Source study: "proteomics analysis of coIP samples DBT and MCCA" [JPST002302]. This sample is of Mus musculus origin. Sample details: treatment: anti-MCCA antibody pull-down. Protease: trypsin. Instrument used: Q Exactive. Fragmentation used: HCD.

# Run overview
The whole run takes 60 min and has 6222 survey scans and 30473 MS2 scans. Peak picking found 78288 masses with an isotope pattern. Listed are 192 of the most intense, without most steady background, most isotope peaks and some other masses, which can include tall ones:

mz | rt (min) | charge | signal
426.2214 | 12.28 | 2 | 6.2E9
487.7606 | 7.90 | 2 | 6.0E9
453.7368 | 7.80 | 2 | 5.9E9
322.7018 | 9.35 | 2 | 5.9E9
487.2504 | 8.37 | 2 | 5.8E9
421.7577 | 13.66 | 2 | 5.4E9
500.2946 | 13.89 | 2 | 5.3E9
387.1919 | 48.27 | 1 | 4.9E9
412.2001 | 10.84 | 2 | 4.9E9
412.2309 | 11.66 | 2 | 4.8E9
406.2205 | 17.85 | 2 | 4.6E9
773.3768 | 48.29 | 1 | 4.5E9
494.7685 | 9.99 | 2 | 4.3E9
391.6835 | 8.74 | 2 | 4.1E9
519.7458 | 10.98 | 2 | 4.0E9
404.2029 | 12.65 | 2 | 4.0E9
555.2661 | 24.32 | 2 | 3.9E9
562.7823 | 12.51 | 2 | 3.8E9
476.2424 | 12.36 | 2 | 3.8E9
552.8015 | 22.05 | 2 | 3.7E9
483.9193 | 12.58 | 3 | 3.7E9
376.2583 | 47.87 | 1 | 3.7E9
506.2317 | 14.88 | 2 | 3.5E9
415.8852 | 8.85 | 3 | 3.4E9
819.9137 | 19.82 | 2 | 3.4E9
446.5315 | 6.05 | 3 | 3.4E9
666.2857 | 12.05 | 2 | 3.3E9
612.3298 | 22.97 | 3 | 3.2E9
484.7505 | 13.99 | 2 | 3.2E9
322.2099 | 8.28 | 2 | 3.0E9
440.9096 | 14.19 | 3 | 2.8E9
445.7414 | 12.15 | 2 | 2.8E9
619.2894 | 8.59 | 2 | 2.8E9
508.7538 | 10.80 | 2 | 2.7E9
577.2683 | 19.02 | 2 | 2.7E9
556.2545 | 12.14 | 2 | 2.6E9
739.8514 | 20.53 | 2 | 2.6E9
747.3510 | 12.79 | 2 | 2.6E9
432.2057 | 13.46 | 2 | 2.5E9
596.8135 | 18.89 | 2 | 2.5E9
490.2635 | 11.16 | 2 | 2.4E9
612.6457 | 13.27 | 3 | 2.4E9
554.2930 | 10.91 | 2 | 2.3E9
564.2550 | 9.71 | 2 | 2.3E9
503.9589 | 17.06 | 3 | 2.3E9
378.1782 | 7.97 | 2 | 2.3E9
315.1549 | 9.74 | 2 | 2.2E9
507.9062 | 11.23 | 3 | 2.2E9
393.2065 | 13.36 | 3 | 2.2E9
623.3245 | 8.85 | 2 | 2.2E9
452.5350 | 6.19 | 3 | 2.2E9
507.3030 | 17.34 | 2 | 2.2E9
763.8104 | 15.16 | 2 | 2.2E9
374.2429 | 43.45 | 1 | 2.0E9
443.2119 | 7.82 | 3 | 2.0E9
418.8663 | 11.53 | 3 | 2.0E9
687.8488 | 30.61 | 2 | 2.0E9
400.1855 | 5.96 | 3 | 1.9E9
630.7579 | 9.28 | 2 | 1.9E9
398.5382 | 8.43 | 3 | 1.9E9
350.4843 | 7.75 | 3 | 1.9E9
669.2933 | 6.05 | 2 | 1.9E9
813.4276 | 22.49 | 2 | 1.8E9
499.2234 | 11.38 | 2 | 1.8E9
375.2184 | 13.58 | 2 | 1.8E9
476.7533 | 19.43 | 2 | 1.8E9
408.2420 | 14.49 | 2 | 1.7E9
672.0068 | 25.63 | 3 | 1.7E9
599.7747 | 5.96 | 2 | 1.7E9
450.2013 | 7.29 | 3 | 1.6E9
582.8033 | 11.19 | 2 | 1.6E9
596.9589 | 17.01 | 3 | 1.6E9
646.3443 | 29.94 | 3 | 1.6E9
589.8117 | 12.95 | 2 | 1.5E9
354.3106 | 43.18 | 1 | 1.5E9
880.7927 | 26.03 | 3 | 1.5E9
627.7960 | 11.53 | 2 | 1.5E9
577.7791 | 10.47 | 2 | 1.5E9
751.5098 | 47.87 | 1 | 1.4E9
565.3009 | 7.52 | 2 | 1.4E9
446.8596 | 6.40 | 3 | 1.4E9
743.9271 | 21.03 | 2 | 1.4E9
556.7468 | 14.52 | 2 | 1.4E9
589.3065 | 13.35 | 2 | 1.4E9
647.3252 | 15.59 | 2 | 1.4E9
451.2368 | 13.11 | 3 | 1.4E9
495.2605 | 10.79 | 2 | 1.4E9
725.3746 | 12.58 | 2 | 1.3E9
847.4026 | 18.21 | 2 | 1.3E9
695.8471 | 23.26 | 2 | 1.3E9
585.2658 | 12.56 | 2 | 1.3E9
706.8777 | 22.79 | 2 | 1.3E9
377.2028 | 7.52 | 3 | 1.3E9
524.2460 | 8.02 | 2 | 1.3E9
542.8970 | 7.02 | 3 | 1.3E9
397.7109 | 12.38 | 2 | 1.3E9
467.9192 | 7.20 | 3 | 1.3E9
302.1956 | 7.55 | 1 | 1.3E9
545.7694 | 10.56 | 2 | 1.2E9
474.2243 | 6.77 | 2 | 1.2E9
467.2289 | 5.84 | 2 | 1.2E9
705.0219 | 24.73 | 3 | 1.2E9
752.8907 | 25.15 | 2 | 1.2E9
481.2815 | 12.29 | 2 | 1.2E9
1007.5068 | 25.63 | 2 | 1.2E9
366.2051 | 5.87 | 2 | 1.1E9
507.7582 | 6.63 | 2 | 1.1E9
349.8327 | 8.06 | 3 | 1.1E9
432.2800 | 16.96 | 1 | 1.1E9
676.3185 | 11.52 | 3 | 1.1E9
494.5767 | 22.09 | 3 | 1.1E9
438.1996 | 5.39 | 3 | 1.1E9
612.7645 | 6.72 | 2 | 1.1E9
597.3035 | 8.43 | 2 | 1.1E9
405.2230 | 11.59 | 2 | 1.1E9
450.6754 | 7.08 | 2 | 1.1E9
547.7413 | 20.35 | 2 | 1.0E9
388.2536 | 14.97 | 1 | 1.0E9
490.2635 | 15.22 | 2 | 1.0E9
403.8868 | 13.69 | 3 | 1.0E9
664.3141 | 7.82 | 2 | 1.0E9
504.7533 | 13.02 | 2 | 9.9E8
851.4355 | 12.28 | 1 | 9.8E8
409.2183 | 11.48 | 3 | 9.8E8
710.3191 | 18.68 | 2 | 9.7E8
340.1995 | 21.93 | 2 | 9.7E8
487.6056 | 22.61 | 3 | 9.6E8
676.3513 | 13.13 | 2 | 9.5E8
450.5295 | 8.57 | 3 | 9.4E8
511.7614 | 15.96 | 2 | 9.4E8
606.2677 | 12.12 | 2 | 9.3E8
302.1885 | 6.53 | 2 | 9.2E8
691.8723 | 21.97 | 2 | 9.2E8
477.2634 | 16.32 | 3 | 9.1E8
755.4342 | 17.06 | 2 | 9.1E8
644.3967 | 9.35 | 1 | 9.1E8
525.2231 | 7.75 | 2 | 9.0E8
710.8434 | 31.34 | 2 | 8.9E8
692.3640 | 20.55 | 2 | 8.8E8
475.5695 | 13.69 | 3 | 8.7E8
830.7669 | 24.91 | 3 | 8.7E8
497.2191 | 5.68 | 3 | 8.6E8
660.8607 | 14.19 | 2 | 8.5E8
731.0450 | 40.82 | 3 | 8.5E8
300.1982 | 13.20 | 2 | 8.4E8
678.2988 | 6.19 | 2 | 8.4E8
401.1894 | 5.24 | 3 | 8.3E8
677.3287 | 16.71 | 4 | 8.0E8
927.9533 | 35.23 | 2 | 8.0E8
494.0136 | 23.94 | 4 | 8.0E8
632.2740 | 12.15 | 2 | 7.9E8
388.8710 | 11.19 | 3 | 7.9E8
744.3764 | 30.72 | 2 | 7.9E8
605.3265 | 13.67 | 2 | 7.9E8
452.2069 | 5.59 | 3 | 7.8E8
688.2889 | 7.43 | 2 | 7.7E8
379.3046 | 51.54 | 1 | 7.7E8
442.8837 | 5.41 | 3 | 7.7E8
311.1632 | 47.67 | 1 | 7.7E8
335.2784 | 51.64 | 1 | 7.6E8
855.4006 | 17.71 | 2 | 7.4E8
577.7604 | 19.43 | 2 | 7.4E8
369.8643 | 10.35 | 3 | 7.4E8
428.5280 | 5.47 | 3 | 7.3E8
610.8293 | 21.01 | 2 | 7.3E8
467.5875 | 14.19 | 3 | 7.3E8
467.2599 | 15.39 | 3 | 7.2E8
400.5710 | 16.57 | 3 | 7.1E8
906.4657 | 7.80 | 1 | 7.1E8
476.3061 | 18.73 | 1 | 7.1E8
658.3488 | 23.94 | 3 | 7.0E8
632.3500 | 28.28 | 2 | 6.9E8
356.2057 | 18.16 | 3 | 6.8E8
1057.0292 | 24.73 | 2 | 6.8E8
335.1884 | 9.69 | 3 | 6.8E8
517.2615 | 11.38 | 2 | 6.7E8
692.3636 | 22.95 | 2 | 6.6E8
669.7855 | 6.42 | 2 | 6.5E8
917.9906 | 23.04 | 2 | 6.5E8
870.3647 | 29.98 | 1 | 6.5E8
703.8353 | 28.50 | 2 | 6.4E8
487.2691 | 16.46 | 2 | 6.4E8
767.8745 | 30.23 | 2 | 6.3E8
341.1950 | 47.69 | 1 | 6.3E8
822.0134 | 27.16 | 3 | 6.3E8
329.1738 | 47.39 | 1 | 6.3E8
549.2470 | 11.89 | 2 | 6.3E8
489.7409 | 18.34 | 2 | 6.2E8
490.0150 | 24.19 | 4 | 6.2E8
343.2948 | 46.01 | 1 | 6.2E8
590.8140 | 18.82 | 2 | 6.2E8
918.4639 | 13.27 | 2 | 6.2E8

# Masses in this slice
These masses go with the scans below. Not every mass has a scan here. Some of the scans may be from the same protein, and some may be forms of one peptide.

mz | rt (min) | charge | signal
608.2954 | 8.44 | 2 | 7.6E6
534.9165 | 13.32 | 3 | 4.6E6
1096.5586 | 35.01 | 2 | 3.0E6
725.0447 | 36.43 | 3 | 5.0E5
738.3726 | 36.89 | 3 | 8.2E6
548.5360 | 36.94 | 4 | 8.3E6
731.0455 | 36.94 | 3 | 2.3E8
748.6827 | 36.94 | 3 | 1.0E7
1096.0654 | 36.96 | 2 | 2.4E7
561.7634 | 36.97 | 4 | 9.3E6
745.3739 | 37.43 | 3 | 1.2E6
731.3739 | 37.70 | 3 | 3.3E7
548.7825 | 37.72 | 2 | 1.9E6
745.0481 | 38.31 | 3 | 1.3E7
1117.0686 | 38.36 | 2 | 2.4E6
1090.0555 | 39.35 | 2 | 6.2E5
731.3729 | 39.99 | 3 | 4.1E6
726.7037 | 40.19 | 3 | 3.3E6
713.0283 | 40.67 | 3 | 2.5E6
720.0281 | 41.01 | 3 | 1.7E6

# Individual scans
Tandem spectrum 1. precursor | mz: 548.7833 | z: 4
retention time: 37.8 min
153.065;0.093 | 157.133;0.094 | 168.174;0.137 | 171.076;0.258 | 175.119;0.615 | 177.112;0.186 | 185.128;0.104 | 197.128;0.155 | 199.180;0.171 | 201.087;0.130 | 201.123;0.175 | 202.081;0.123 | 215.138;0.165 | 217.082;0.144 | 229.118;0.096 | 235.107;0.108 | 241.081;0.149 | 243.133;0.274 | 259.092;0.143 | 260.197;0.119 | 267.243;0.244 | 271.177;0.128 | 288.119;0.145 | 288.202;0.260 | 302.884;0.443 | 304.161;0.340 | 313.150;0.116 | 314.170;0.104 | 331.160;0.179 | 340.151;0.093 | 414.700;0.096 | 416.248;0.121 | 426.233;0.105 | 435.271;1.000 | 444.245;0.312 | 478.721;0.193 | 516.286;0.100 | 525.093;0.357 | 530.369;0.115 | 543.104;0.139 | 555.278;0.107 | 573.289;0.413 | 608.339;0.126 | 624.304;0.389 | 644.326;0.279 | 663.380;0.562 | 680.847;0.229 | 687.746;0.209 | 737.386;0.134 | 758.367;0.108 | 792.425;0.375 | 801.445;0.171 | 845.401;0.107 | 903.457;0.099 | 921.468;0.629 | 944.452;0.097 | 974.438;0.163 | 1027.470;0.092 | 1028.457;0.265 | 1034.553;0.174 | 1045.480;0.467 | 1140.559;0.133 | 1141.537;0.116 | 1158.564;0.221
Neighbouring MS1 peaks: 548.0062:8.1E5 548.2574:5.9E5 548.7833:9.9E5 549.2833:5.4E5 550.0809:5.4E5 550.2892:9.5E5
Fragment assignments: 175.119 (y1 +R) | 288.202 (y2 +L) | 435.271 (y3 +F) | 663.380 (y5 +ID) | 792.425 (y6 +E) | 921.468 (y7 +Q[Deamidated]) | 1034.553 (y8 +I) | 331.160 (b3 +KSD) | 444.245 (b4 +L) | 573.289 (b5 +E) | 644.326 (b6 +A) | 758.367 (b7 +N) | 845.401 (b8 +S) | 974.438 (b9 +E) | 1045.480 (b10 +A) | 1158.564 (b11 +L) | 271.177 (y2-NH3) | 903.457 (y7-H2O) | 313.150 (b3-H2O) | 426.233 (b4-H2O) | 555.278 (b5-H2O) | 478.721 (b9-H2O^2) | 1027.470 (b10-H2O) | 1028.457 (b10-NH3) | 1140.559 (b11-H2O) | 1141.537 (b11-NH3) | 944.452 (b17-NH3^2) | 416.248 (a4) | 157.133 (int(AL-CO)) | 185.128 (int(AL)) | 201.087 (int(EA)) | 201.123 (int(DL-CO)) | 202.081 (int(NS)) | 215.138 (int(LE-CO)) | 217.082 (int(SE)) | 229.118 (int(DL)) | 241.081 (int(Q[Deamidated]E-H2O)) | 243.133 (int(LE)) | 259.092 (int(Q[Deamidated]E)) | 288.119 (int(SEA)) | 314.170 (int(LEA))
Plausible peptides:
1. KSDLEANSEALIQ[Deamidated]EIDFLR, probability 90%

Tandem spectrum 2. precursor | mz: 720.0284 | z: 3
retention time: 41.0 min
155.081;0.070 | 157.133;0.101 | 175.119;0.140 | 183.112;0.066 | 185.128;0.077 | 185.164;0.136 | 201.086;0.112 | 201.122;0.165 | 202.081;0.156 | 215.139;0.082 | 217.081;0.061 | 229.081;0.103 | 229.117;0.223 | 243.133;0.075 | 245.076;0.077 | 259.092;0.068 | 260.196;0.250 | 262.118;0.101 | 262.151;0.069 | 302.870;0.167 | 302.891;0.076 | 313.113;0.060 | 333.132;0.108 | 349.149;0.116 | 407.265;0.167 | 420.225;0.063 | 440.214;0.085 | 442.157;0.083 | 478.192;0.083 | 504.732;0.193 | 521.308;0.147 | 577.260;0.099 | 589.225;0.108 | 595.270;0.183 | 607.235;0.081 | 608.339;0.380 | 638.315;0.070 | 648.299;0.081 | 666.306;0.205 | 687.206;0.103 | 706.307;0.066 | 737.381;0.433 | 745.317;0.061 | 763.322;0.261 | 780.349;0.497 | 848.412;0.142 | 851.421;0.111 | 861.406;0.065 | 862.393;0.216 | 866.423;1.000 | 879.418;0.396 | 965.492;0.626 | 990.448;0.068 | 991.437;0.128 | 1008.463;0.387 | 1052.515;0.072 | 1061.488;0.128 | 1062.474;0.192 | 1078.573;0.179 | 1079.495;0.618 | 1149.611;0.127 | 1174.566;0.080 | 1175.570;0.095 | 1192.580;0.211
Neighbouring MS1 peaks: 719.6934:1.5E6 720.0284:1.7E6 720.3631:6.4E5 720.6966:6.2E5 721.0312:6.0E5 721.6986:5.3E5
Fragment assignments: 175.119 (y1 +R) | 595.270 (b5) | 666.306 (b6 +A) | 780.349 (b7 +N) | 879.418 (b8 +V) | 440.214 (b8^2) | 1008.463 (b9 +E) | 504.732 (b9^2) | 1079.495 (b10 +A) | 1192.580 (b11 +L) | 862.393 (b16^2) | 577.260 (b5-H2O) | 648.299 (b6-H2O) | 763.322 (b7-NH3) | 861.406 (b8-H2O) | 990.448 (b9-H2O) | 991.437 (b9-NH3) | 1061.488 (b10-H2O) | 1062.474 (b10-NH3) | 1174.566 (b11-H2O) | 638.315 (a6) | 851.421 (a8) | 1175.570 (b11-H2O 13C)
Plausible peptides:
1. KSDLEANVEALVEESSFLR with a sodium ion in place of a proton (+21.982 Da); the site is not settled, probability 90%

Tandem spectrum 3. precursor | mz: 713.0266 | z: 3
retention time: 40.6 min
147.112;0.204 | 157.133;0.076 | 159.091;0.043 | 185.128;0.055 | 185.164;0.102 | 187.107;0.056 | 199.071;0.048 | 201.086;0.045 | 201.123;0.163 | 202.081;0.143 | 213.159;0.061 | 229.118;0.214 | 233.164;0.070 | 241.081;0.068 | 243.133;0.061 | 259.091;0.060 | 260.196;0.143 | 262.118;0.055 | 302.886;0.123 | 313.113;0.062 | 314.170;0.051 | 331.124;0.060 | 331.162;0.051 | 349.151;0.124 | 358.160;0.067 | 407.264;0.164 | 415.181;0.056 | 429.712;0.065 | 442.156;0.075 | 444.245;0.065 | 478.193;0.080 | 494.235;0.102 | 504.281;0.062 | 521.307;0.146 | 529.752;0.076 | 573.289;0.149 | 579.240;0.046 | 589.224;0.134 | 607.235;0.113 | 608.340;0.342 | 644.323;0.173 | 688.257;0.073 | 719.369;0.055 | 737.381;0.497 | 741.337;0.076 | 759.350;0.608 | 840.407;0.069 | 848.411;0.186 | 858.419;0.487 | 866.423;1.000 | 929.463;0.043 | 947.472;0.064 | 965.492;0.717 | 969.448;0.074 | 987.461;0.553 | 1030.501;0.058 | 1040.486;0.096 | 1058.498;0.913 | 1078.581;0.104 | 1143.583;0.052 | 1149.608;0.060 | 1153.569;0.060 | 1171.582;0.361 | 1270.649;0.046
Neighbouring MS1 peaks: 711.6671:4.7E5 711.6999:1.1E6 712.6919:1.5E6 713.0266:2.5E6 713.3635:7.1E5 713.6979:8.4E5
Relative to scan 2, this peptide measures about 21.01 Da lighter. Shifted by that mass, divided by the ion's charge: that scan's b7 to 759.350, b8 to 858.419, b8^2 to 429.712, b9 to 987.461, b9^2 to 494.235.
Fragment assignments: 331.162 (b3 +KSD) | 444.245 (b4 +L) | 573.289 (b5 +E) | 644.323 (b6 +A) | 759.350 (b7 +N[Deamidated]) | 858.419 (b8 +V) | 429.712 (b8^2) | 987.461 (b9 +E) | 494.235 (b9^2) | 1058.498 (b10 +A) | 529.752 (b10^2) | 1171.582 (b11 +L) | 1270.649 (b12 +V) | 741.337 (b7-H2O) | 840.407 (b8-H2O) | 969.448 (b9-H2O) | 1040.486 (b10-H2O) | 1153.569 (b11-H2O) | 1030.501 (a10) | 1143.583 (a11) | 314.170 (int(LEA)) | 358.160 (int(DLE)) | 415.181 (int(EAN[Deamidated]V))
Plausible peptides:
1. KSDLEAN[Deamidated]VEALVEESSFLR, probability 99%

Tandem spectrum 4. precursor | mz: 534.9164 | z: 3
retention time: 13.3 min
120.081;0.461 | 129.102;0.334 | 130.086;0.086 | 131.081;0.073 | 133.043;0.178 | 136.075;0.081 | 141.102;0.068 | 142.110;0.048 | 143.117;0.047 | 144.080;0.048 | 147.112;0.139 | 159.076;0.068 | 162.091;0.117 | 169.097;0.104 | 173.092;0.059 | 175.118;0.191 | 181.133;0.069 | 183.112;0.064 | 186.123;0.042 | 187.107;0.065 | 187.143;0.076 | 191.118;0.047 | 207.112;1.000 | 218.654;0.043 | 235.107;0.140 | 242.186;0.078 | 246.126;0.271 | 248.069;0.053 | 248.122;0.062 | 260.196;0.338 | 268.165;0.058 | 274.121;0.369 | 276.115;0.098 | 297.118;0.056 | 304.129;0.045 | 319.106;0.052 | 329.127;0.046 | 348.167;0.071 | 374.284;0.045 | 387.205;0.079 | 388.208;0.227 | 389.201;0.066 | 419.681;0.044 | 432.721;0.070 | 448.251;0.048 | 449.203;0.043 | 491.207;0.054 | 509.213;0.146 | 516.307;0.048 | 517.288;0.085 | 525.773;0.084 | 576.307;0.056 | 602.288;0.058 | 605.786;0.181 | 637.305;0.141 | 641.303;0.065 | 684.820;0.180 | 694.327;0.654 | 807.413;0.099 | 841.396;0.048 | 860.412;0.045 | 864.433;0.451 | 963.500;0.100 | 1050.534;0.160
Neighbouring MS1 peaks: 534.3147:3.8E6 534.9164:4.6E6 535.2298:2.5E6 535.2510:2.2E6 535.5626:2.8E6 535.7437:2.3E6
Fragment assignments: 175.118 (y1 +R) | 509.213 (y4 +SSC[Carbamidomethyl]) | 637.305 (y5 +K) | 694.327 (y6 +G) | 807.413 (y7 +L) | 864.433 (y8 +G) | 432.721 (y8^2) | 963.500 (y9 +V) | 1050.534 (y10 +S) | 525.773 (y10^2) | 605.786 (y11^2 +C[Carbamidomethyl]) | 641.303 (y12^2 +A) | 684.820 (y13^2 +S) | 235.107 (b2 +SF) | 491.207 (y4-H2O) | 304.129 (b3-H2O) | 207.112 (a2) | 131.081 (int(SA-CO)) | 159.076 (int(SA)) | 169.097 (int(SV-H2O)) | 186.123 (int(GK)) | 187.107 (int(SV)) | 248.069 (int(C[Carbamidomethyl]S)) | 319.106 (int(SAC[Carbamidomethyl])) | 120.081 (F immonium) | 133.043 (C(cam) immonium)
Plausible peptides:
1. SFSAC[Carbamidomethyl]SVGLGKSSC[Carbamidomethyl]R, probability 99%

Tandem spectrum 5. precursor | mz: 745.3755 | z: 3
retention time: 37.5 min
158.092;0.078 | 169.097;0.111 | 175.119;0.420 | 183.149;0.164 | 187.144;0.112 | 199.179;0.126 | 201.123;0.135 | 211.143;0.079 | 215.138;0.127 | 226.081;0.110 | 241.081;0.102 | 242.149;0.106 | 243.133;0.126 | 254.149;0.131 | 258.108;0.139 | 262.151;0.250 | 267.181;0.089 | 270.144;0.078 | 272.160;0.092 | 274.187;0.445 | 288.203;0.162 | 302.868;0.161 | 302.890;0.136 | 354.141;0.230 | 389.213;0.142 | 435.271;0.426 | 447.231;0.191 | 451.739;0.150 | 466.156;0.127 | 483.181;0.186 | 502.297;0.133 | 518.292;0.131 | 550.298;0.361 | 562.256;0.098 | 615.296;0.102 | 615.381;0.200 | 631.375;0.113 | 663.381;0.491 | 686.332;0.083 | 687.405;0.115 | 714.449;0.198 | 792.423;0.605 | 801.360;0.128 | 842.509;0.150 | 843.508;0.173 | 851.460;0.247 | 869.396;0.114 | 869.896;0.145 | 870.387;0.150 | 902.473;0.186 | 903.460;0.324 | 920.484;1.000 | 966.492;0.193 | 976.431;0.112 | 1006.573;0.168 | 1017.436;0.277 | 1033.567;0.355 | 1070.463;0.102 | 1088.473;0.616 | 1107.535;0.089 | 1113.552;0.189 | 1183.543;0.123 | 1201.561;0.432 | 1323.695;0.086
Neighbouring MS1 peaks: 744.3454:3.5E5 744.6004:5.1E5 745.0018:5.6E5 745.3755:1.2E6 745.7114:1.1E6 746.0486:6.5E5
Fragment assignments: 175.119 (y1 +R) | 288.203 (y2 +L) | 435.271 (y3 +F) | 550.298 (y4 +D) | 663.381 (y5 +I) | 792.423 (y6 +E) | 920.484 (y7 +Q) | 1033.567 (y8 +I) | 1017.436 (b9) | 1088.473 (b10 +A) | 1201.561 (b11 +L) | 158.092 (y1-NH3) | 902.473 (y7-H2O) | 903.460 (y7-NH3) | 451.739 (y7-H2O^2) | 870.387 (b8-H2O) | 1070.463 (b10-H2O) | 1183.543 (b11-H2O) | 215.138 (int(LE-CO)) | 242.149 (int(IQ)) | 243.133 (int(LE)) | 258.108 (int(QE))
Plausible peptides:
1. [Carbamyl]-KSDLEANSEALIQEIDFLR, probability 45%
2. anything else, probability 55%

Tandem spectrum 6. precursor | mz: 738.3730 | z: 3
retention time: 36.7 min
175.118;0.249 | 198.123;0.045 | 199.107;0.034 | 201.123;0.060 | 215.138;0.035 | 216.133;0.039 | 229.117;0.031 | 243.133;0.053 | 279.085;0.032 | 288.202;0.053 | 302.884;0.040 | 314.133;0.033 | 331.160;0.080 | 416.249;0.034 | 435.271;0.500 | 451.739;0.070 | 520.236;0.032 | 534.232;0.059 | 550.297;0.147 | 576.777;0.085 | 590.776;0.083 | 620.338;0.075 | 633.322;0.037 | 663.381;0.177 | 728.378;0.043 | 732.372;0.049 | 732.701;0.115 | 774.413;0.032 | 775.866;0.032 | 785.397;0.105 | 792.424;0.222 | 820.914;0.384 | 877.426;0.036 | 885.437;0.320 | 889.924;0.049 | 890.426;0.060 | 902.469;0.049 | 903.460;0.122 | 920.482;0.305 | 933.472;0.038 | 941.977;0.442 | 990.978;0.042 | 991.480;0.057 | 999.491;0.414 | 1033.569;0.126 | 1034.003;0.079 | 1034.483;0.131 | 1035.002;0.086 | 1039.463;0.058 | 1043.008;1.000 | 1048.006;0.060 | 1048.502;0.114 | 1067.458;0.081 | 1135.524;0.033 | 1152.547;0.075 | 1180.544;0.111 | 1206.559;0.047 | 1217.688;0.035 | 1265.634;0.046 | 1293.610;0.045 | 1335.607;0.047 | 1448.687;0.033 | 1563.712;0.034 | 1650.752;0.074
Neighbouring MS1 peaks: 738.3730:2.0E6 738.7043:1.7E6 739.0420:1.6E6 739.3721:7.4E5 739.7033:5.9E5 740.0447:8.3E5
Compared with scan 1, the neutral mass is about 20.99 Da heavier. Recurring here: that scan's b3, y1, y2, y3, y5 and y6.
Fragment assignments: 175.118 (y1 +R) | 288.202 (y2 +L) | 435.271 (y3 +F) | 550.297 (y4 +D) | 663.381 (y5 +I) | 792.424 (y6 +E) | 920.482 (y7 +Q) | 1033.569 (y8 +I) | 1217.688 (y10 +AL) | 728.378 (y12^2 +SE[Cation:Na]) | 785.397 (y13^2 +N) | 820.914 (y14^2 +A) | 885.437 (y15^2 +E) | 941.977 (y16^2 +L) | 999.491 (y17^2 +D) | 1043.008 (y18^2 +S) | 216.133 (b2 +KS) | 331.160 (b3 +D) | 1067.458 (b10) | 534.232 (b10^2) | 1180.544 (b11 +L) | 590.776 (b11^2) | 775.866 (b14^2 +IQE) | 889.924 (b16^2 +ID) | 774.413 (y6-H2O) | 902.469 (y7-H2O) | 903.460 (y7-NH3) | 451.739 (y7-H2O^2) | 933.472 (y16-NH3^2) | 990.978 (y17-NH3^2) | 1034.003 (y18-H2O^2) | 198.123 (b2-H2O) | 199.107 (b2-NH3) | 314.133 (b3-NH3) | 1039.463 (a10) | 1152.547 (a11) | 732.372 (p-H2O^3) | 732.701 (p-NH3^3) | 201.123 (int(DL-CO)) | 215.138 (int(LE-CO)) | 229.117 (int(DL)) | 243.133 (int(LE)) | 890.426 (b16^2 13C) | 991.480 (y17-NH3^2 13C)
Plausible peptides:
1. KSDLEANSEALIQEIDFLR and a sodium ion in place of a proton (+21.982 Da), position not fixed by the fragments, probability 90%

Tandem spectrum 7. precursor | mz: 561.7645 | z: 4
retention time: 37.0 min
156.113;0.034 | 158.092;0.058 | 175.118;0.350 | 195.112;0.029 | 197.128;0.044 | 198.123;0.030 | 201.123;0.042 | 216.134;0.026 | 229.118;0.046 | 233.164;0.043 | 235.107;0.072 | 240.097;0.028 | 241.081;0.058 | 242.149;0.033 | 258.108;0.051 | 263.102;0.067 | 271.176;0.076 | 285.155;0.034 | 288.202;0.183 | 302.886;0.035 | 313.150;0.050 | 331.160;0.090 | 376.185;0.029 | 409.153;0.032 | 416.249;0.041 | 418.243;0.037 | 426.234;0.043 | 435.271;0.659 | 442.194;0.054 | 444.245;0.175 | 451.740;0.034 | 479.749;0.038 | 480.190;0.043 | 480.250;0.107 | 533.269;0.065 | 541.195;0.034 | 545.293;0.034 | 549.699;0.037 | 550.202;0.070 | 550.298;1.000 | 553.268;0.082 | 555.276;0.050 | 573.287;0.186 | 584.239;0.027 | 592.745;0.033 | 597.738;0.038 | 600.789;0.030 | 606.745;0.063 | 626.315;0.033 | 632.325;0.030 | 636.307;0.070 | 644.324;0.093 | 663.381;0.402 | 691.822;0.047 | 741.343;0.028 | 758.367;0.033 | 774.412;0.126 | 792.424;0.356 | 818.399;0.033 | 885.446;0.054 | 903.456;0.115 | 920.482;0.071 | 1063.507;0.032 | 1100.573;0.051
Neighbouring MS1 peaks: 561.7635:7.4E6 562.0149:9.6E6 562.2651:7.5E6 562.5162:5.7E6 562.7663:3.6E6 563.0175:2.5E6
Against scan 6, this peptide measures about 30.93 Da heavier. Shared peaks include that scan's b3, y1, y2, y3, y4, y5, y6 and y7. Moved by the same mass, divided by the ion's charge: scan 6's b10^2 to 549.699.
Fragment assignments: 175.118 (y1 +R) | 288.202 (y2 +L) | 435.271 (y3 +F) | 550.298 (y4 +D) | 663.381 (y5 +I) | 792.424 (y6 +E) | 920.482 (y7 +Q) | 216.134 (b2 +KS) | 331.160 (b3 +D) | 444.245 (b4 +L) | 573.287 (b5 +E) | 644.324 (b6 +A) | 758.367 (b7 +N) | 549.699 (b10^2 +SE[Cation:Fe]A) | 158.092 (y1-NH3) | 271.176 (y2-NH3) | 418.243 (y3-NH3) | 533.269 (y4-NH3) | 774.412 (y6-H2O) | 903.456 (y7-NH3) | 451.740 (y7-H2O^2) | 198.123 (b2-H2O) | 313.150 (b3-H2O) | 426.234 (b4-H2O) | 555.276 (b5-H2O) | 626.315 (b6-H2O) | 741.343 (b7-NH3) | 416.249 (a4) | 545.293 (a5) | 201.123 (int(DL-CO)) | 229.118 (int(DL)) | 235.107 (int(DF-CO)) | 240.097 (int(QE-H2O)) | 242.149 (int(IQ)) | 258.108 (int(QE)) | 263.102 (int(DF)) | 376.185 (int(IDF))
Plausible peptides:
1. KSDLEANSEALIQEIDFLR and an iron(III) ion in place of three protons (+52.911 Da), position not fixed by the fragments, probability 90%

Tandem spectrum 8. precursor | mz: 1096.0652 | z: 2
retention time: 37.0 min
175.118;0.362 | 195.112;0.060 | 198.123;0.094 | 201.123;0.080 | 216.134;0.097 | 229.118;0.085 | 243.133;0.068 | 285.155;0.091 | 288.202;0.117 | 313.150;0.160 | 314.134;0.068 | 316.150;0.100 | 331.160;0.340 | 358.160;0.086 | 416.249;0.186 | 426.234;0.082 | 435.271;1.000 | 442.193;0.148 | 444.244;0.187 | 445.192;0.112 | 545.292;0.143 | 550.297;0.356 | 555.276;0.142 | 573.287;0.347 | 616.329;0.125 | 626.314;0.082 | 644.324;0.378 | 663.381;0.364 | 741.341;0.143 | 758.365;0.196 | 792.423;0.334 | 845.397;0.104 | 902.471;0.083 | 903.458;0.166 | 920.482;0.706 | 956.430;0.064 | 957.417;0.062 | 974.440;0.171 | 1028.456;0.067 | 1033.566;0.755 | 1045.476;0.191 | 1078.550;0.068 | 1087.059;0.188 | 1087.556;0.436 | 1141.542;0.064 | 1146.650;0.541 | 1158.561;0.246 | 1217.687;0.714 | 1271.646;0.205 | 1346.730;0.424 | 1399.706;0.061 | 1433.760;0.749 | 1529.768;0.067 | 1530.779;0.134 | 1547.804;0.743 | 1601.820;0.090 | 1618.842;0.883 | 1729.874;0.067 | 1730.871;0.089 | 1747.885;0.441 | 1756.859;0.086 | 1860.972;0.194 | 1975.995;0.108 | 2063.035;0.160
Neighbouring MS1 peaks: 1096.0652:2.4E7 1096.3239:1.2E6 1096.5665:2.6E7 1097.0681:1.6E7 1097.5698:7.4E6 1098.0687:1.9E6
Against scan 1, the neutral mass is about 0.99 Da lighter. Shared peaks include that scan's b9, b10, b11, y1, y2, y3, y5 and y6. Shifted by that mass: that scan's y7 to 920.482, y8 to 1033.566.
Fragment assignments: 175.118 (y1 +R) | 288.202 (y2 +L) | 435.271 (y3 +F) | 550.297 (y4 +D) | 663.381 (y5 +I) | 792.423 (y6 +E) | 920.482 (y7 +Q) | 1033.566 (y8 +I) | 1146.650 (y9 +L) | 1217.687 (y10 +A) | 1346.730 (y11 +E) | 1433.760 (y12 +S) | 1547.804 (y13 +N) | 1618.842 (y14 +A) | 1747.885 (y15 +E) | 1860.972 (y16 +L) | 1975.995 (y17 +D) | 2063.035 (y18 +S) | 216.134 (b2 +KS) | 331.160 (b3 +D) | 444.244 (b4 +L) | 573.287 (b5 +E) | 644.324 (b6 +A) | 758.365 (b7 +N) | 845.397 (b8 +S) | 974.440 (b9 +E) | 1045.476 (b10 +A) | 1158.561 (b11 +L) | 1271.646 (b12 +I) | 1399.706 (b13 +Q) | 1756.859 (b16 +EID) | 902.471 (y7-H2O) | 903.458 (y7-NH3) | 1530.779 (y13-NH3) | 1601.820 (y14-NH3) | 1729.874 (y15-H2O) | 1730.871 (y15-NH3) | 198.123 (b2-H2O) | 313.150 (b3-H2O) | 314.134 (b3-NH3) | 426.234 (b4-H2O) | 555.276 (b5-H2O) | 626.314 (b6-H2O) | 741.341 (b7-NH3) | 956.430 (b9-H2O) | 957.417 (b9-NH3) | 1028.456 (b10-NH3) | 1141.542 (b11-NH3) | 416.249 (a4) | 545.292 (a5) | 616.329 (a6) | 1087.059 (p-H2O^2) | 1087.556 (p-NH3^2) | 201.123 (int(DL-CO)) | 229.118 (int(DL)) | 243.133 (int(LE)) | 316.150 (int(SDL)) | 358.160 (int(DLE)) | 445.192 (int(SDLE))
Plausible peptides:
1. KSDLEANSEALIQEIDFLR, probability 99%

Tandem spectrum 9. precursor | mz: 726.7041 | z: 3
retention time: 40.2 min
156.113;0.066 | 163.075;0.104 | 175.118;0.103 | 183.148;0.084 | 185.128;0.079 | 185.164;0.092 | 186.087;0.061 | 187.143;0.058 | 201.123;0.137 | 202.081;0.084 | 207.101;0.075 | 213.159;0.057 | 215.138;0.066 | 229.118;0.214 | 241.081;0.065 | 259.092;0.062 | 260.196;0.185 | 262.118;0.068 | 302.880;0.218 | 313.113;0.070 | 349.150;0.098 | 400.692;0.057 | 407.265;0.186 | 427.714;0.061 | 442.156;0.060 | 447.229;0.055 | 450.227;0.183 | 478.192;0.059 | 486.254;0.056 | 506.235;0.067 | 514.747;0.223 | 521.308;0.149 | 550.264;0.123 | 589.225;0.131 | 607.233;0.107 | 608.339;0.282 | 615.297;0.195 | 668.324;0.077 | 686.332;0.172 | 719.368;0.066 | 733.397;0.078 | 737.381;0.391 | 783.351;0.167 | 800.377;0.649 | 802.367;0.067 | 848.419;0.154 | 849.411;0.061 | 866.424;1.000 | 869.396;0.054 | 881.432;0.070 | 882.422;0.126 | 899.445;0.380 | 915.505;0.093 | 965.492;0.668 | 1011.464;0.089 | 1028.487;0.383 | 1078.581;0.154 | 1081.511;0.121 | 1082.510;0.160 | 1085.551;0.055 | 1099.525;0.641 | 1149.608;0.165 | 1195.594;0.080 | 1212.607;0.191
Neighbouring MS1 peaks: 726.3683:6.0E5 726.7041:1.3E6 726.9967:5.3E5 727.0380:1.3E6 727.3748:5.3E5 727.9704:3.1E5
Fragment assignments: 175.118 (y1 +R) | 486.254 (b4) | 615.297 (b5 +E) | 686.332 (b6 +A) | 800.377 (b7 +N) | 400.692 (b7^2) | 899.445 (b8 +V) | 450.227 (b8^2) | 1028.487 (b9 +E) | 514.747 (b9^2) | 1099.525 (b10 +A) | 550.264 (b10^2) | 1212.607 (b11 +L) | 849.411 (y7-H2O) | 668.324 (b6-H2O) | 783.351 (b7-NH3) | 881.432 (b8-H2O) | 882.422 (b8-NH3) | 1011.464 (b9-NH3) | 506.235 (b9-NH3^2) | 1081.511 (b10-H2O) | 185.128 (int(AL)) | 185.164 (int(LV-CO)) | 186.087 (int(AN)) | 201.123 (int(DL-CO)) | 213.159 (int(LV)) | 229.118 (int(DL)) | 241.081 (int(EE-H2O)) | 259.092 (int(EE)) | 1082.510 (b10-H2O 13C)
Plausible peptides:
1. [Acetyl]-KSDLEANVEALVEESSFLR, probability 45%
2. anything else, probability 55%

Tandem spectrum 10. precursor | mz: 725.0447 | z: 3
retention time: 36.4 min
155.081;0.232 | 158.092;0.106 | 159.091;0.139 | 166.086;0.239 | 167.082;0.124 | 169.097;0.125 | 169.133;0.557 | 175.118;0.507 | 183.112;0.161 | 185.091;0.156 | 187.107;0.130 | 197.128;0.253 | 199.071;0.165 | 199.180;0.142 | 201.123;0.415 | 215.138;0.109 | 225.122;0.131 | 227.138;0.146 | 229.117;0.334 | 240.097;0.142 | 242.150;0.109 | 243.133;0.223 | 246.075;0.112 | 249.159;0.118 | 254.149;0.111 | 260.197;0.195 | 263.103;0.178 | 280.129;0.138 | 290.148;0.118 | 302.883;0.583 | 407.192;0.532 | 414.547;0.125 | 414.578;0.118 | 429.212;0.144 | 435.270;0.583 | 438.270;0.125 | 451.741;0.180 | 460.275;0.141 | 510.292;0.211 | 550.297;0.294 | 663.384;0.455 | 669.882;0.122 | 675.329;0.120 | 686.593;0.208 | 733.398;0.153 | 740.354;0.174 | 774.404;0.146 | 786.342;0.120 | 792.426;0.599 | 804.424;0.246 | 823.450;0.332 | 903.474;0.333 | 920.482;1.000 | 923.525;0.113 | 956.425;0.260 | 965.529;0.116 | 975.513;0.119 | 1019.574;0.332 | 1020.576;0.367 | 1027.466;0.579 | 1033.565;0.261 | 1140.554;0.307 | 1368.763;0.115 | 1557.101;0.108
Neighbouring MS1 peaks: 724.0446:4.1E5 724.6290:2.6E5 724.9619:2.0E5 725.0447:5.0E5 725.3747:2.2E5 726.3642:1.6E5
Fragment assignments: 175.118 (y1 +R) | 435.270 (y3 +FL) | 550.297 (y4 +D) | 663.384 (y5 +I) | 792.426 (y6 +E) | 920.482 (y7 +Q) | 1033.565 (y8 +I) | 774.404 (y13^2) | 740.354 (b7) | 956.425 (b9 +SE) | 1027.466 (b10 +A) | 1140.554 (b11 +L) | 158.092 (y1-NH3) | 451.741 (y7-H2O^2)
Plausible peptides:
1. KS[Dehydrated]DLEANSEALIQEIDFLR, probability 30%
2. KSDLE[Dehydrated]ANSEALIQEIDFLR, probability 25%
3. KSD[Dehydrated]LEANSEALIQEIDFLR, probability 25%
4. anything else, probability 20%
Same sequence; the site is what is uncertain.

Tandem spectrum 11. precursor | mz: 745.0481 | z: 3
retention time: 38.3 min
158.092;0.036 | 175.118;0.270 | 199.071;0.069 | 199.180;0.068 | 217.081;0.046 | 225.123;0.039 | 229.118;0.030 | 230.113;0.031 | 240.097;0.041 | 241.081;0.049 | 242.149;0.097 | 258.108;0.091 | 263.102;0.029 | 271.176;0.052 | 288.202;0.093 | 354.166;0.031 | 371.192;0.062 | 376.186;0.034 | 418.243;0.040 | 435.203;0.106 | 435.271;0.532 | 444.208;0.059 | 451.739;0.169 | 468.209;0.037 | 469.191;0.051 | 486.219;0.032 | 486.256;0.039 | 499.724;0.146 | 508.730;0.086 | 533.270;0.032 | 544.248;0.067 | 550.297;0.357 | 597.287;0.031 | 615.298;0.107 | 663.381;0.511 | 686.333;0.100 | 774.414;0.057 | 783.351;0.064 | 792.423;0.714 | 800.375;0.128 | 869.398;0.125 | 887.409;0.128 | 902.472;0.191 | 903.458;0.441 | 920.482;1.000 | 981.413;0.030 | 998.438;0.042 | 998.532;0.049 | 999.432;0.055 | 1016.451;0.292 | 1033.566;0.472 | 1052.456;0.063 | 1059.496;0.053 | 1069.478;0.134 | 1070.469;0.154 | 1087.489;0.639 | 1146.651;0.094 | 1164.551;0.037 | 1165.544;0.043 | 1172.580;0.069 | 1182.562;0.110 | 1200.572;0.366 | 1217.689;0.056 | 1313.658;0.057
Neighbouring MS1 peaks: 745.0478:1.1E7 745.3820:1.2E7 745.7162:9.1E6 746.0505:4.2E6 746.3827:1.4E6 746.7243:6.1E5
Compared with scan 8, this peptide measures about 42.01 Da heavier. The peaks in common include scan 8's y3, y4, y5, y6, y7, y8, y9 and y10. Shifted by that mass: that scan's b4 to 486.256, b5 to 615.298, b6 to 686.333, b7 to 800.375, b8 to 887.409.
Fragment assignments: 175.118 (y1 +R) | 288.202 (y2 +L) | 435.271 (y3 +F) | 550.297 (y4 +D) | 663.381 (y5 +I) | 792.423 (y6 +E) | 920.482 (y7 +Q) | 1033.566 (y8 +I) | 1146.651 (y9 +L) | 1217.689 (y10 +A) | 486.256 (b4) | 615.298 (b5 +E) | 686.333 (b6 +A) | 800.375 (b7 +N) | 887.409 (b8 +S) | 444.208 (b8^2) | 1016.451 (b9 +E) | 508.730 (b9^2) | 1087.489 (b10 +A) | 544.248 (b10^2) | 1200.572 (b11 +L) | 1313.658 (b12 +I) | 158.092 (y1-NH3) | 271.176 (y2-NH3) | 418.243 (y3-NH3) | 533.270 (y4-NH3) | 902.472 (y7-H2O) | 903.458 (y7-NH3) | 451.739 (y7-H2O^2) | 597.287 (b5-H2O) | 783.351 (b7-NH3) | 869.398 (b8-H2O) | 435.203 (b8-H2O^2) | 998.438 (b9-H2O) | 999.432 (b9-NH3) | 499.724 (b9-H2O^2) | 1069.478 (b10-H2O) | 1070.469 (b10-NH3) | 1182.562 (b11-H2O) | 1059.496 (a10) | 1172.580 (a11) | 199.071 (int(SE-H2O)) | 217.081 (int(SE)) | 229.118 (int(DL)) | 230.113 (int(QE-CO)) | 240.097 (int(QE-H2O)) | 242.149 (int(IQ)) | 258.108 (int(QE)) | 263.102 (int(DF)) | 371.192 (int(IQE)) | 376.186 (int(IDF)) | 486.219 (int(QEID))
Plausible peptides:
1. [Acetyl]-KSDLEANSEALIQEIDFLR, probability 85%
2. anything else, probability 15%

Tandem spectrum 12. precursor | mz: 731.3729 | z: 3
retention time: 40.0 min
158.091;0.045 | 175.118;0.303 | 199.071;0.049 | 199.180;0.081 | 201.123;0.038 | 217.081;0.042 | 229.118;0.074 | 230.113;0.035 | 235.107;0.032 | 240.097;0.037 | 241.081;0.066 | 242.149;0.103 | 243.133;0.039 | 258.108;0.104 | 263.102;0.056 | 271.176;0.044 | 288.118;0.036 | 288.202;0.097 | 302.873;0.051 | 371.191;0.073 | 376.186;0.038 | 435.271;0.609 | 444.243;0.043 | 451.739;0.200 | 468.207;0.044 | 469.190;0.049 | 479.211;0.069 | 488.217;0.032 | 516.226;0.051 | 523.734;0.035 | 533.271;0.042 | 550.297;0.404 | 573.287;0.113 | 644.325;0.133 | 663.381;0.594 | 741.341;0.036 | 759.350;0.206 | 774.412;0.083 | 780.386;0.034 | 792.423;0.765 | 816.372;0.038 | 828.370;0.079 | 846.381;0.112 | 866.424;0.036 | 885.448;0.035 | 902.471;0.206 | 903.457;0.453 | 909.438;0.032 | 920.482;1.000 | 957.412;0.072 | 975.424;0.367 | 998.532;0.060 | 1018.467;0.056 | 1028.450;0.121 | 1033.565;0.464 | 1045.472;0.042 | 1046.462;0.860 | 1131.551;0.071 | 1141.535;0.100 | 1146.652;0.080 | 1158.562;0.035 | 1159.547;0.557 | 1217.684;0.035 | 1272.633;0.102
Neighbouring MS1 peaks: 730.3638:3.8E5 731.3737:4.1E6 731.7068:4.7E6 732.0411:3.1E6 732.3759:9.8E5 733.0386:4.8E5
The same neutral mass as scan 1, at another charge, but 2 min later. A modification may sit on another residue here, which would move the fragments between the two sites. Shared peaks include that scan's b4, b5, b6, y1, y2, y3, y5 and y6.
Fragment assignments: 175.118 (y1 +R) | 288.202 (y2 +L) | 435.271 (y3 +F) | 550.297 (y4 +D) | 663.381 (y5 +I) | 792.423 (y6 +E) | 920.482 (y7 +Q) | 1033.565 (y8 +I) | 1146.652 (y9 +L) | 1217.684 (y10 +A) | 444.243 (b4) | 573.287 (b5 +E) | 644.325 (b6 +A) | 759.350 (b7 +N[Deamidated]) | 846.381 (b8 +S) | 975.424 (b9 +E) | 488.217 (b9^2) | 1046.462 (b10 +A) | 523.734 (b10^2) | 1159.547 (b11 +L) | 1272.633 (b12 +I) | 158.091 (y1-NH3) | 271.176 (y2-NH3) | 533.271 (y4-NH3) | 774.412 (y6-H2O) | 902.471 (y7-H2O) | 903.457 (y7-NH3) | 451.739 (y7-H2O^2) | 866.424 (y15-NH3^2) | 741.341 (b7-H2O) | 828.370 (b8-H2O) | 957.412 (b9-H2O) | 479.211 (b9-H2O^2) | 1028.450 (b10-H2O) | 1141.535 (b11-H2O) | 1018.467 (a10) | 1131.551 (a11) | 199.071 (int(SE-H2O)) | 201.123 (int(DL-CO)) | 217.081 (int(SE)) | 229.118 (int(DL)) | 230.113 (int(QE-CO)) | 235.107 (int(DF-CO)) | 240.097 (int(QE-H2O)) | 242.149 (int(IQ)) | 243.133 (int(LE)) | 258.108 (int(QE)) | 263.102 (int(DF)) | 288.118 (int(SEA)) | 371.191 (int(IQE)) | 376.186 (int(IDF))
Plausible peptides:
1. KSDLEAN[Deamidated]SEALIQEIDFLR, probability 99%

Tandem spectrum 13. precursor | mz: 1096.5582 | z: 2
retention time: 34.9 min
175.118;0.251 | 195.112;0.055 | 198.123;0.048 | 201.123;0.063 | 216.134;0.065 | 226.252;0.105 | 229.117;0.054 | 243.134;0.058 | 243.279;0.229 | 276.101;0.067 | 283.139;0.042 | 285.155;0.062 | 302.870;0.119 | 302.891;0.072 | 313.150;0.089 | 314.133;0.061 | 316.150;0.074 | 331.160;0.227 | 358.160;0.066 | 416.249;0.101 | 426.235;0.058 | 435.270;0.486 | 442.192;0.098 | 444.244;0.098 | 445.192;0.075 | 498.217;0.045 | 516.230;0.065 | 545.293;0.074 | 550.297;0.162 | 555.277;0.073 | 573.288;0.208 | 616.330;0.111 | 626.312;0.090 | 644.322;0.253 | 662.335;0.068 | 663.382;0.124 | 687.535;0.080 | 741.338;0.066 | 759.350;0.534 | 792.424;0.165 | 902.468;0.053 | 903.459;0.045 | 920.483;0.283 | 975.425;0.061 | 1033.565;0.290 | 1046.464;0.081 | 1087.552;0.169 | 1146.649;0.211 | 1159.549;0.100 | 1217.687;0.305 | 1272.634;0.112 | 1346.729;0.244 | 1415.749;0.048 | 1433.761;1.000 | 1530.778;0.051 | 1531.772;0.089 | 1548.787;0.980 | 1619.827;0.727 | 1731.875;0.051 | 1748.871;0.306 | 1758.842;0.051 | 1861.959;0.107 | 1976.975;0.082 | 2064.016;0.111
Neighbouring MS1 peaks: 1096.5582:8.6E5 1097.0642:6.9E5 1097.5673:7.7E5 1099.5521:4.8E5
The same neutral mass as scan 1, at another charge, but 3 min earlier. A modification may sit on another residue here, which would move the fragments between the two sites. Shared peaks include that scan's b3, b4, b5, b6, y1, y3, y5 and y6.
Fragment assignments: 175.118 (y1 +R) | 435.270 (y3 +FL) | 550.297 (y4 +D) | 663.382 (y5 +I) | 792.424 (y6 +E) | 920.483 (y7 +Q) | 1033.565 (y8 +I) | 1146.649 (y9 +L) | 1217.687 (y10 +A) | 1346.729 (y11 +E) | 1433.761 (y12 +S) | 1548.787 (y13 +N[Deamidated]) | 1619.827 (y14 +A) | 1748.871 (y15 +E) | 1861.959 (y16 +L) | 1976.975 (y17 +D) | 2064.016 (y18 +S) | 216.134 (b2 +KS) | 331.160 (b3 +D) | 444.244 (b4 +L) | 573.288 (b5 +E) | 644.322 (b6 +A) | 759.350 (b7 +N[Deamidated]) | 975.425 (b9 +SE) | 1046.464 (b10 +A) | 1159.549 (b11 +L) | 1272.634 (b12 +I) | 902.468 (y7-H2O) | 903.459 (y7-NH3) | 1415.749 (y12-H2O) | 1530.778 (y13-H2O) | 1531.772 (y13-NH3) | 198.123 (b2-H2O) | 313.150 (b3-H2O) | 314.133 (b3-NH3) | 426.235 (b4-H2O) | 555.277 (b5-H2O) | 626.312 (b6-H2O) | 741.338 (b7-H2O) | 416.249 (a4) | 545.293 (a5) | 616.330 (a6) | 1087.552 (p-H2O^2) | 201.123 (int(DL-CO)) | 229.117 (int(DL)) | 243.134 (int(LE)) | 316.150 (int(SDL)) | 358.160 (int(DLE)) | 445.192 (int(SDLE))
Plausible peptides:
1. KSDLEAN[Deamidated]SEALIQEIDFLR, probability 99%

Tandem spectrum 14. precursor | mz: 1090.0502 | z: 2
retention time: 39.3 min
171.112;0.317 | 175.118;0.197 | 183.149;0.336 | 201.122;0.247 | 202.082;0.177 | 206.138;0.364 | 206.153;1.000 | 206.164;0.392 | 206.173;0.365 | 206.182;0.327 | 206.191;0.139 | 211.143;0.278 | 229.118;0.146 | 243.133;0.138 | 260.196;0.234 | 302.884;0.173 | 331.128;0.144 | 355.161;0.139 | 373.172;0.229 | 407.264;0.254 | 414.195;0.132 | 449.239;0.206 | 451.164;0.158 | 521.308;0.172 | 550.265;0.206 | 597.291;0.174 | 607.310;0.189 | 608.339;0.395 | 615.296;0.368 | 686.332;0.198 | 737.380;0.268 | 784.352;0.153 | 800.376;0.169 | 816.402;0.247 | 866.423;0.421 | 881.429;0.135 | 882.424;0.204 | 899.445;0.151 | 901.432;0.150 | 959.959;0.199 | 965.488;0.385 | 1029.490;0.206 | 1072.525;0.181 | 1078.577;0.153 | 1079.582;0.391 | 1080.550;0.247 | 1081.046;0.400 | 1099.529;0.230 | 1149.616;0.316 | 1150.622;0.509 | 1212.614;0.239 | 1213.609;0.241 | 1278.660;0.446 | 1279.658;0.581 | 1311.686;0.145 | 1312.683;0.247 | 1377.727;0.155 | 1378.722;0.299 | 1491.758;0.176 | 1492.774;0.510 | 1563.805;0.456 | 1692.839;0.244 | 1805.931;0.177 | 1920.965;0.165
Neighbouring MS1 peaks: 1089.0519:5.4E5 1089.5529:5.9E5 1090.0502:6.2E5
Fragment assignments: none
Plausible peptides: none found

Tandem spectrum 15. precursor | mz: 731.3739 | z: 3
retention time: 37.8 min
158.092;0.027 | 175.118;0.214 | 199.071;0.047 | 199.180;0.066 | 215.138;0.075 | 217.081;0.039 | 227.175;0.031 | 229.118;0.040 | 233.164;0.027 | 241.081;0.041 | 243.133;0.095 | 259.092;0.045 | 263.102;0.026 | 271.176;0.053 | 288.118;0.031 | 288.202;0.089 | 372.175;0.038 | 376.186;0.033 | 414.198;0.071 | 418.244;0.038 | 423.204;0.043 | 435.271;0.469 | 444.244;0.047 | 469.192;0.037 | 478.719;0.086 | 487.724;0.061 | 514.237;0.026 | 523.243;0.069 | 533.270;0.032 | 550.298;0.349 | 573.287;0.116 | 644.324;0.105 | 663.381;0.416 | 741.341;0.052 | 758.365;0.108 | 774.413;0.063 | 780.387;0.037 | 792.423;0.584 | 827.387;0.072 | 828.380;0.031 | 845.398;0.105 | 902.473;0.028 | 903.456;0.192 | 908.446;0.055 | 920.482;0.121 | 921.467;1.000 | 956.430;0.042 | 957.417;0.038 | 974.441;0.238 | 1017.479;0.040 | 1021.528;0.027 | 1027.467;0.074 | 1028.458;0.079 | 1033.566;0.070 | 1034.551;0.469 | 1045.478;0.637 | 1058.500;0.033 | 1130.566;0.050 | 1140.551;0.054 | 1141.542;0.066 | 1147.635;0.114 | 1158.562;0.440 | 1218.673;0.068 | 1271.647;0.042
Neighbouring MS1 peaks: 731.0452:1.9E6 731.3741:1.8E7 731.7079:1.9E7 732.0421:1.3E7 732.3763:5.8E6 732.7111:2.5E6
The same neutral mass as scan 13, in a different charge state, but 3 min later. A modification may sit on another residue here, which would move the fragments between the two sites. Shared peaks include that scan's b4, b5, b6, y1, y3, y4, y5 and y6.
Fragment assignments: 175.118 (y1 +R) | 288.202 (y2 +L) | 435.271 (y3 +F) | 550.298 (y4 +D) | 663.381 (y5 +I) | 792.423 (y6 +E) | 921.467 (y7 +Q[Deamidated]) | 1034.551 (y8 +I) | 1147.635 (y9 +L) | 1218.673 (y10 +A) | 444.244 (b4) | 573.287 (b5 +E) | 644.324 (b6 +A) | 758.365 (b7 +N) | 845.398 (b8 +S) | 423.204 (b8^2) | 974.441 (b9 +E) | 487.724 (b9^2) | 1045.478 (b10 +A) | 523.243 (b10^2) | 1158.562 (b11 +L) | 1271.647 (b12 +I) | 158.092 (y1-NH3) | 271.176 (y2-NH3) | 418.244 (y3-NH3) | 533.270 (y4-NH3) | 774.413 (y6-H2O) | 903.456 (y7-H2O) | 741.341 (b7-NH3) | 827.387 (b8-H2O) | 828.380 (b8-NH3) | 414.198 (b8-H2O^2) | 956.430 (b9-H2O) | 957.417 (b9-NH3) | 478.719 (b9-H2O^2) | 1027.467 (b10-H2O) | 1028.458 (b10-NH3) | 514.237 (b10-H2O^2) | 1140.551 (b11-H2O) | 1141.542 (b11-NH3) | 1017.479 (a10) | 1130.566 (a11) | 199.071 (int(SE-H2O)) | 199.180 (int(LI-CO)) | 215.138 (int(LE-CO)) | 217.081 (int(SE)) | 227.175 (int(LI)) | 229.118 (int(DL)) | 241.081 (int(Q[Deamidated]E-H2O)) | 243.133 (int(LE)) | 259.092 (int(Q[Deamidated]E)) | 263.102 (int(DF)) | 288.118 (int(SEA)) | 372.175 (int(IQ[Deamidated]E)) | 376.186 (int(IDF))
Plausible peptides:
1. KSDLEANSEALIQ[Deamidated]EIDFLR, probability 98%

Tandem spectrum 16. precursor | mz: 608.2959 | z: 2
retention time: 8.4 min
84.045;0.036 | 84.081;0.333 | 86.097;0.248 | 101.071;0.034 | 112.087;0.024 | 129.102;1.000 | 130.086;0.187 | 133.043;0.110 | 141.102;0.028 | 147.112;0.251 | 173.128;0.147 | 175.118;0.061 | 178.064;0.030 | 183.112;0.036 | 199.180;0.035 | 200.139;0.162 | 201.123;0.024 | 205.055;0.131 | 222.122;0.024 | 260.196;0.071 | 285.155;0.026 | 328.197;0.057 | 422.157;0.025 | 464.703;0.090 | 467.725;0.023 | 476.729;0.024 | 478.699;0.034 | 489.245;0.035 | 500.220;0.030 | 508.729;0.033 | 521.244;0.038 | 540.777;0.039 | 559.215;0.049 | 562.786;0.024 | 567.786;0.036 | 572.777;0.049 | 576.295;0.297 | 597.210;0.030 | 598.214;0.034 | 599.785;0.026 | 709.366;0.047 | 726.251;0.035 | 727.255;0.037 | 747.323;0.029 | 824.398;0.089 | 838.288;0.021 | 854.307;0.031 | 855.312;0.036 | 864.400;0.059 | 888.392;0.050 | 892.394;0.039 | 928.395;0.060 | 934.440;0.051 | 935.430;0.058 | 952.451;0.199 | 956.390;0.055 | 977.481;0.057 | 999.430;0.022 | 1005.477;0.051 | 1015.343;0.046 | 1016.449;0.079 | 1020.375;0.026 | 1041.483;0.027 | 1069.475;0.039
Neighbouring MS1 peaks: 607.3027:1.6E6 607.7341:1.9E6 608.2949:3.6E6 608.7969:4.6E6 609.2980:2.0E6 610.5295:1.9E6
Fragment assignments: 147.112 (y1 +K) | 260.196 (y2 +L) | 888.392 (y7) | 1016.449 (y8 +Q) | 508.729 (y8^2) | 572.777 (y9^2 +K) | 200.139 (b2 +AK) | 328.197 (b3 +Q) | 422.157 (b7^2) | 956.390 (b8 +L) | 478.699 (b8^2) | 1069.475 (b9 +L) | 129.102 (y1-H2O) | 130.086 (y1-NH3) | 952.451 (y8-CH4SO) | 999.430 (y8-NH3) | 476.729 (y8-CH4SO^2) | 540.777 (y9-CH4SO^2) | 183.112 (b2-NH3) | 892.394 (b8-CH4SO) | 1005.477 (b9-CH4SO) | 928.395 (a8) | 1041.483 (a9) | 576.295 (p-CH4SO^2) | 599.785 (p-NH3^2) | 84.045 (Q-NH3 immonium) | 84.081 (K-NH3 immonium) | 86.097 (L/I immonium) | 101.071 (Q immonium) | 133.043 (C(cam) immonium)
Plausible peptides:
1. AKQDM[Oxidation]AC[Carbamidomethyl]LLK plus a sodium ion in place of a proton (+21.982 Da), site not determined, probability 90%

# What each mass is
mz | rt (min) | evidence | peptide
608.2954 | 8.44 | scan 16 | AKQDM[Oxidation]AC[Carbamidomethyl]LLK with a sodium ion in place of a proton (+21.982 Da); the site is not settled
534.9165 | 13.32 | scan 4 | SFSAC[Carbamidomethyl]SVGLGKSSC[Carbamidomethyl]R
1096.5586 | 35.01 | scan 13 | KSDLEAN[Deamidated]SEALIQEIDFLR
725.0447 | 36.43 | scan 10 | KS[Dehydrated]DLEANSEALIQEIDFLR (site uncertain)
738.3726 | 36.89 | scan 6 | KSDLEANSEALIQEIDFLR + a sodium ion in place of a proton (+21.982 Da) (site open)
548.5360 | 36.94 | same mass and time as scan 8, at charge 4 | KSDLEANSEALIQEIDFLR
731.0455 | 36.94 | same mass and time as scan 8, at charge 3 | KSDLEANSEALIQEIDFLR
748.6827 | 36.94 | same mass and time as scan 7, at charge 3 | KSDLEANSEALIQEIDFLR plus an iron(III) ion in place of three protons (+52.911 Da), site not determined
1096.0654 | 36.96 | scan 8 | KSDLEANSEALIQEIDFLR
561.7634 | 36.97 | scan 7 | KSDLEANSEALIQEIDFLR, carrying an iron(III) ion in place of three protons (+52.911 Da) at an undetermined site
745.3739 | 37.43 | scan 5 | [Carbamyl]-KSDLEANSEALIQEIDFLR (only a guess)
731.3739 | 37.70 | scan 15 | KSDLEANSEALIQ[Deamidated]EIDFLR
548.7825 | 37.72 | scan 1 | KSDLEANSEALIQ[Deamidated]EIDFLR
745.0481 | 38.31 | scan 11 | [Acetyl]-KSDLEANSEALIQEIDFLR
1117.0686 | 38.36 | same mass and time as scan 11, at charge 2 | [Acetyl]-KSDLEANSEALIQEIDFLR
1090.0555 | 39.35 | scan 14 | unknown
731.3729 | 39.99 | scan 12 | KSDLEAN[Deamidated]SEALIQEIDFLR
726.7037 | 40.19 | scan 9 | [Acetyl]-KSDLEANVEALVEESSFLR (only a guess)
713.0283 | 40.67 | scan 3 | KSDLEAN[Deamidated]VEALVEESSFLR
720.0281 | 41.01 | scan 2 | KSDLEANVEALVEESSFLR + a sodium ion in place of a proton (+21.982 Da) (site open)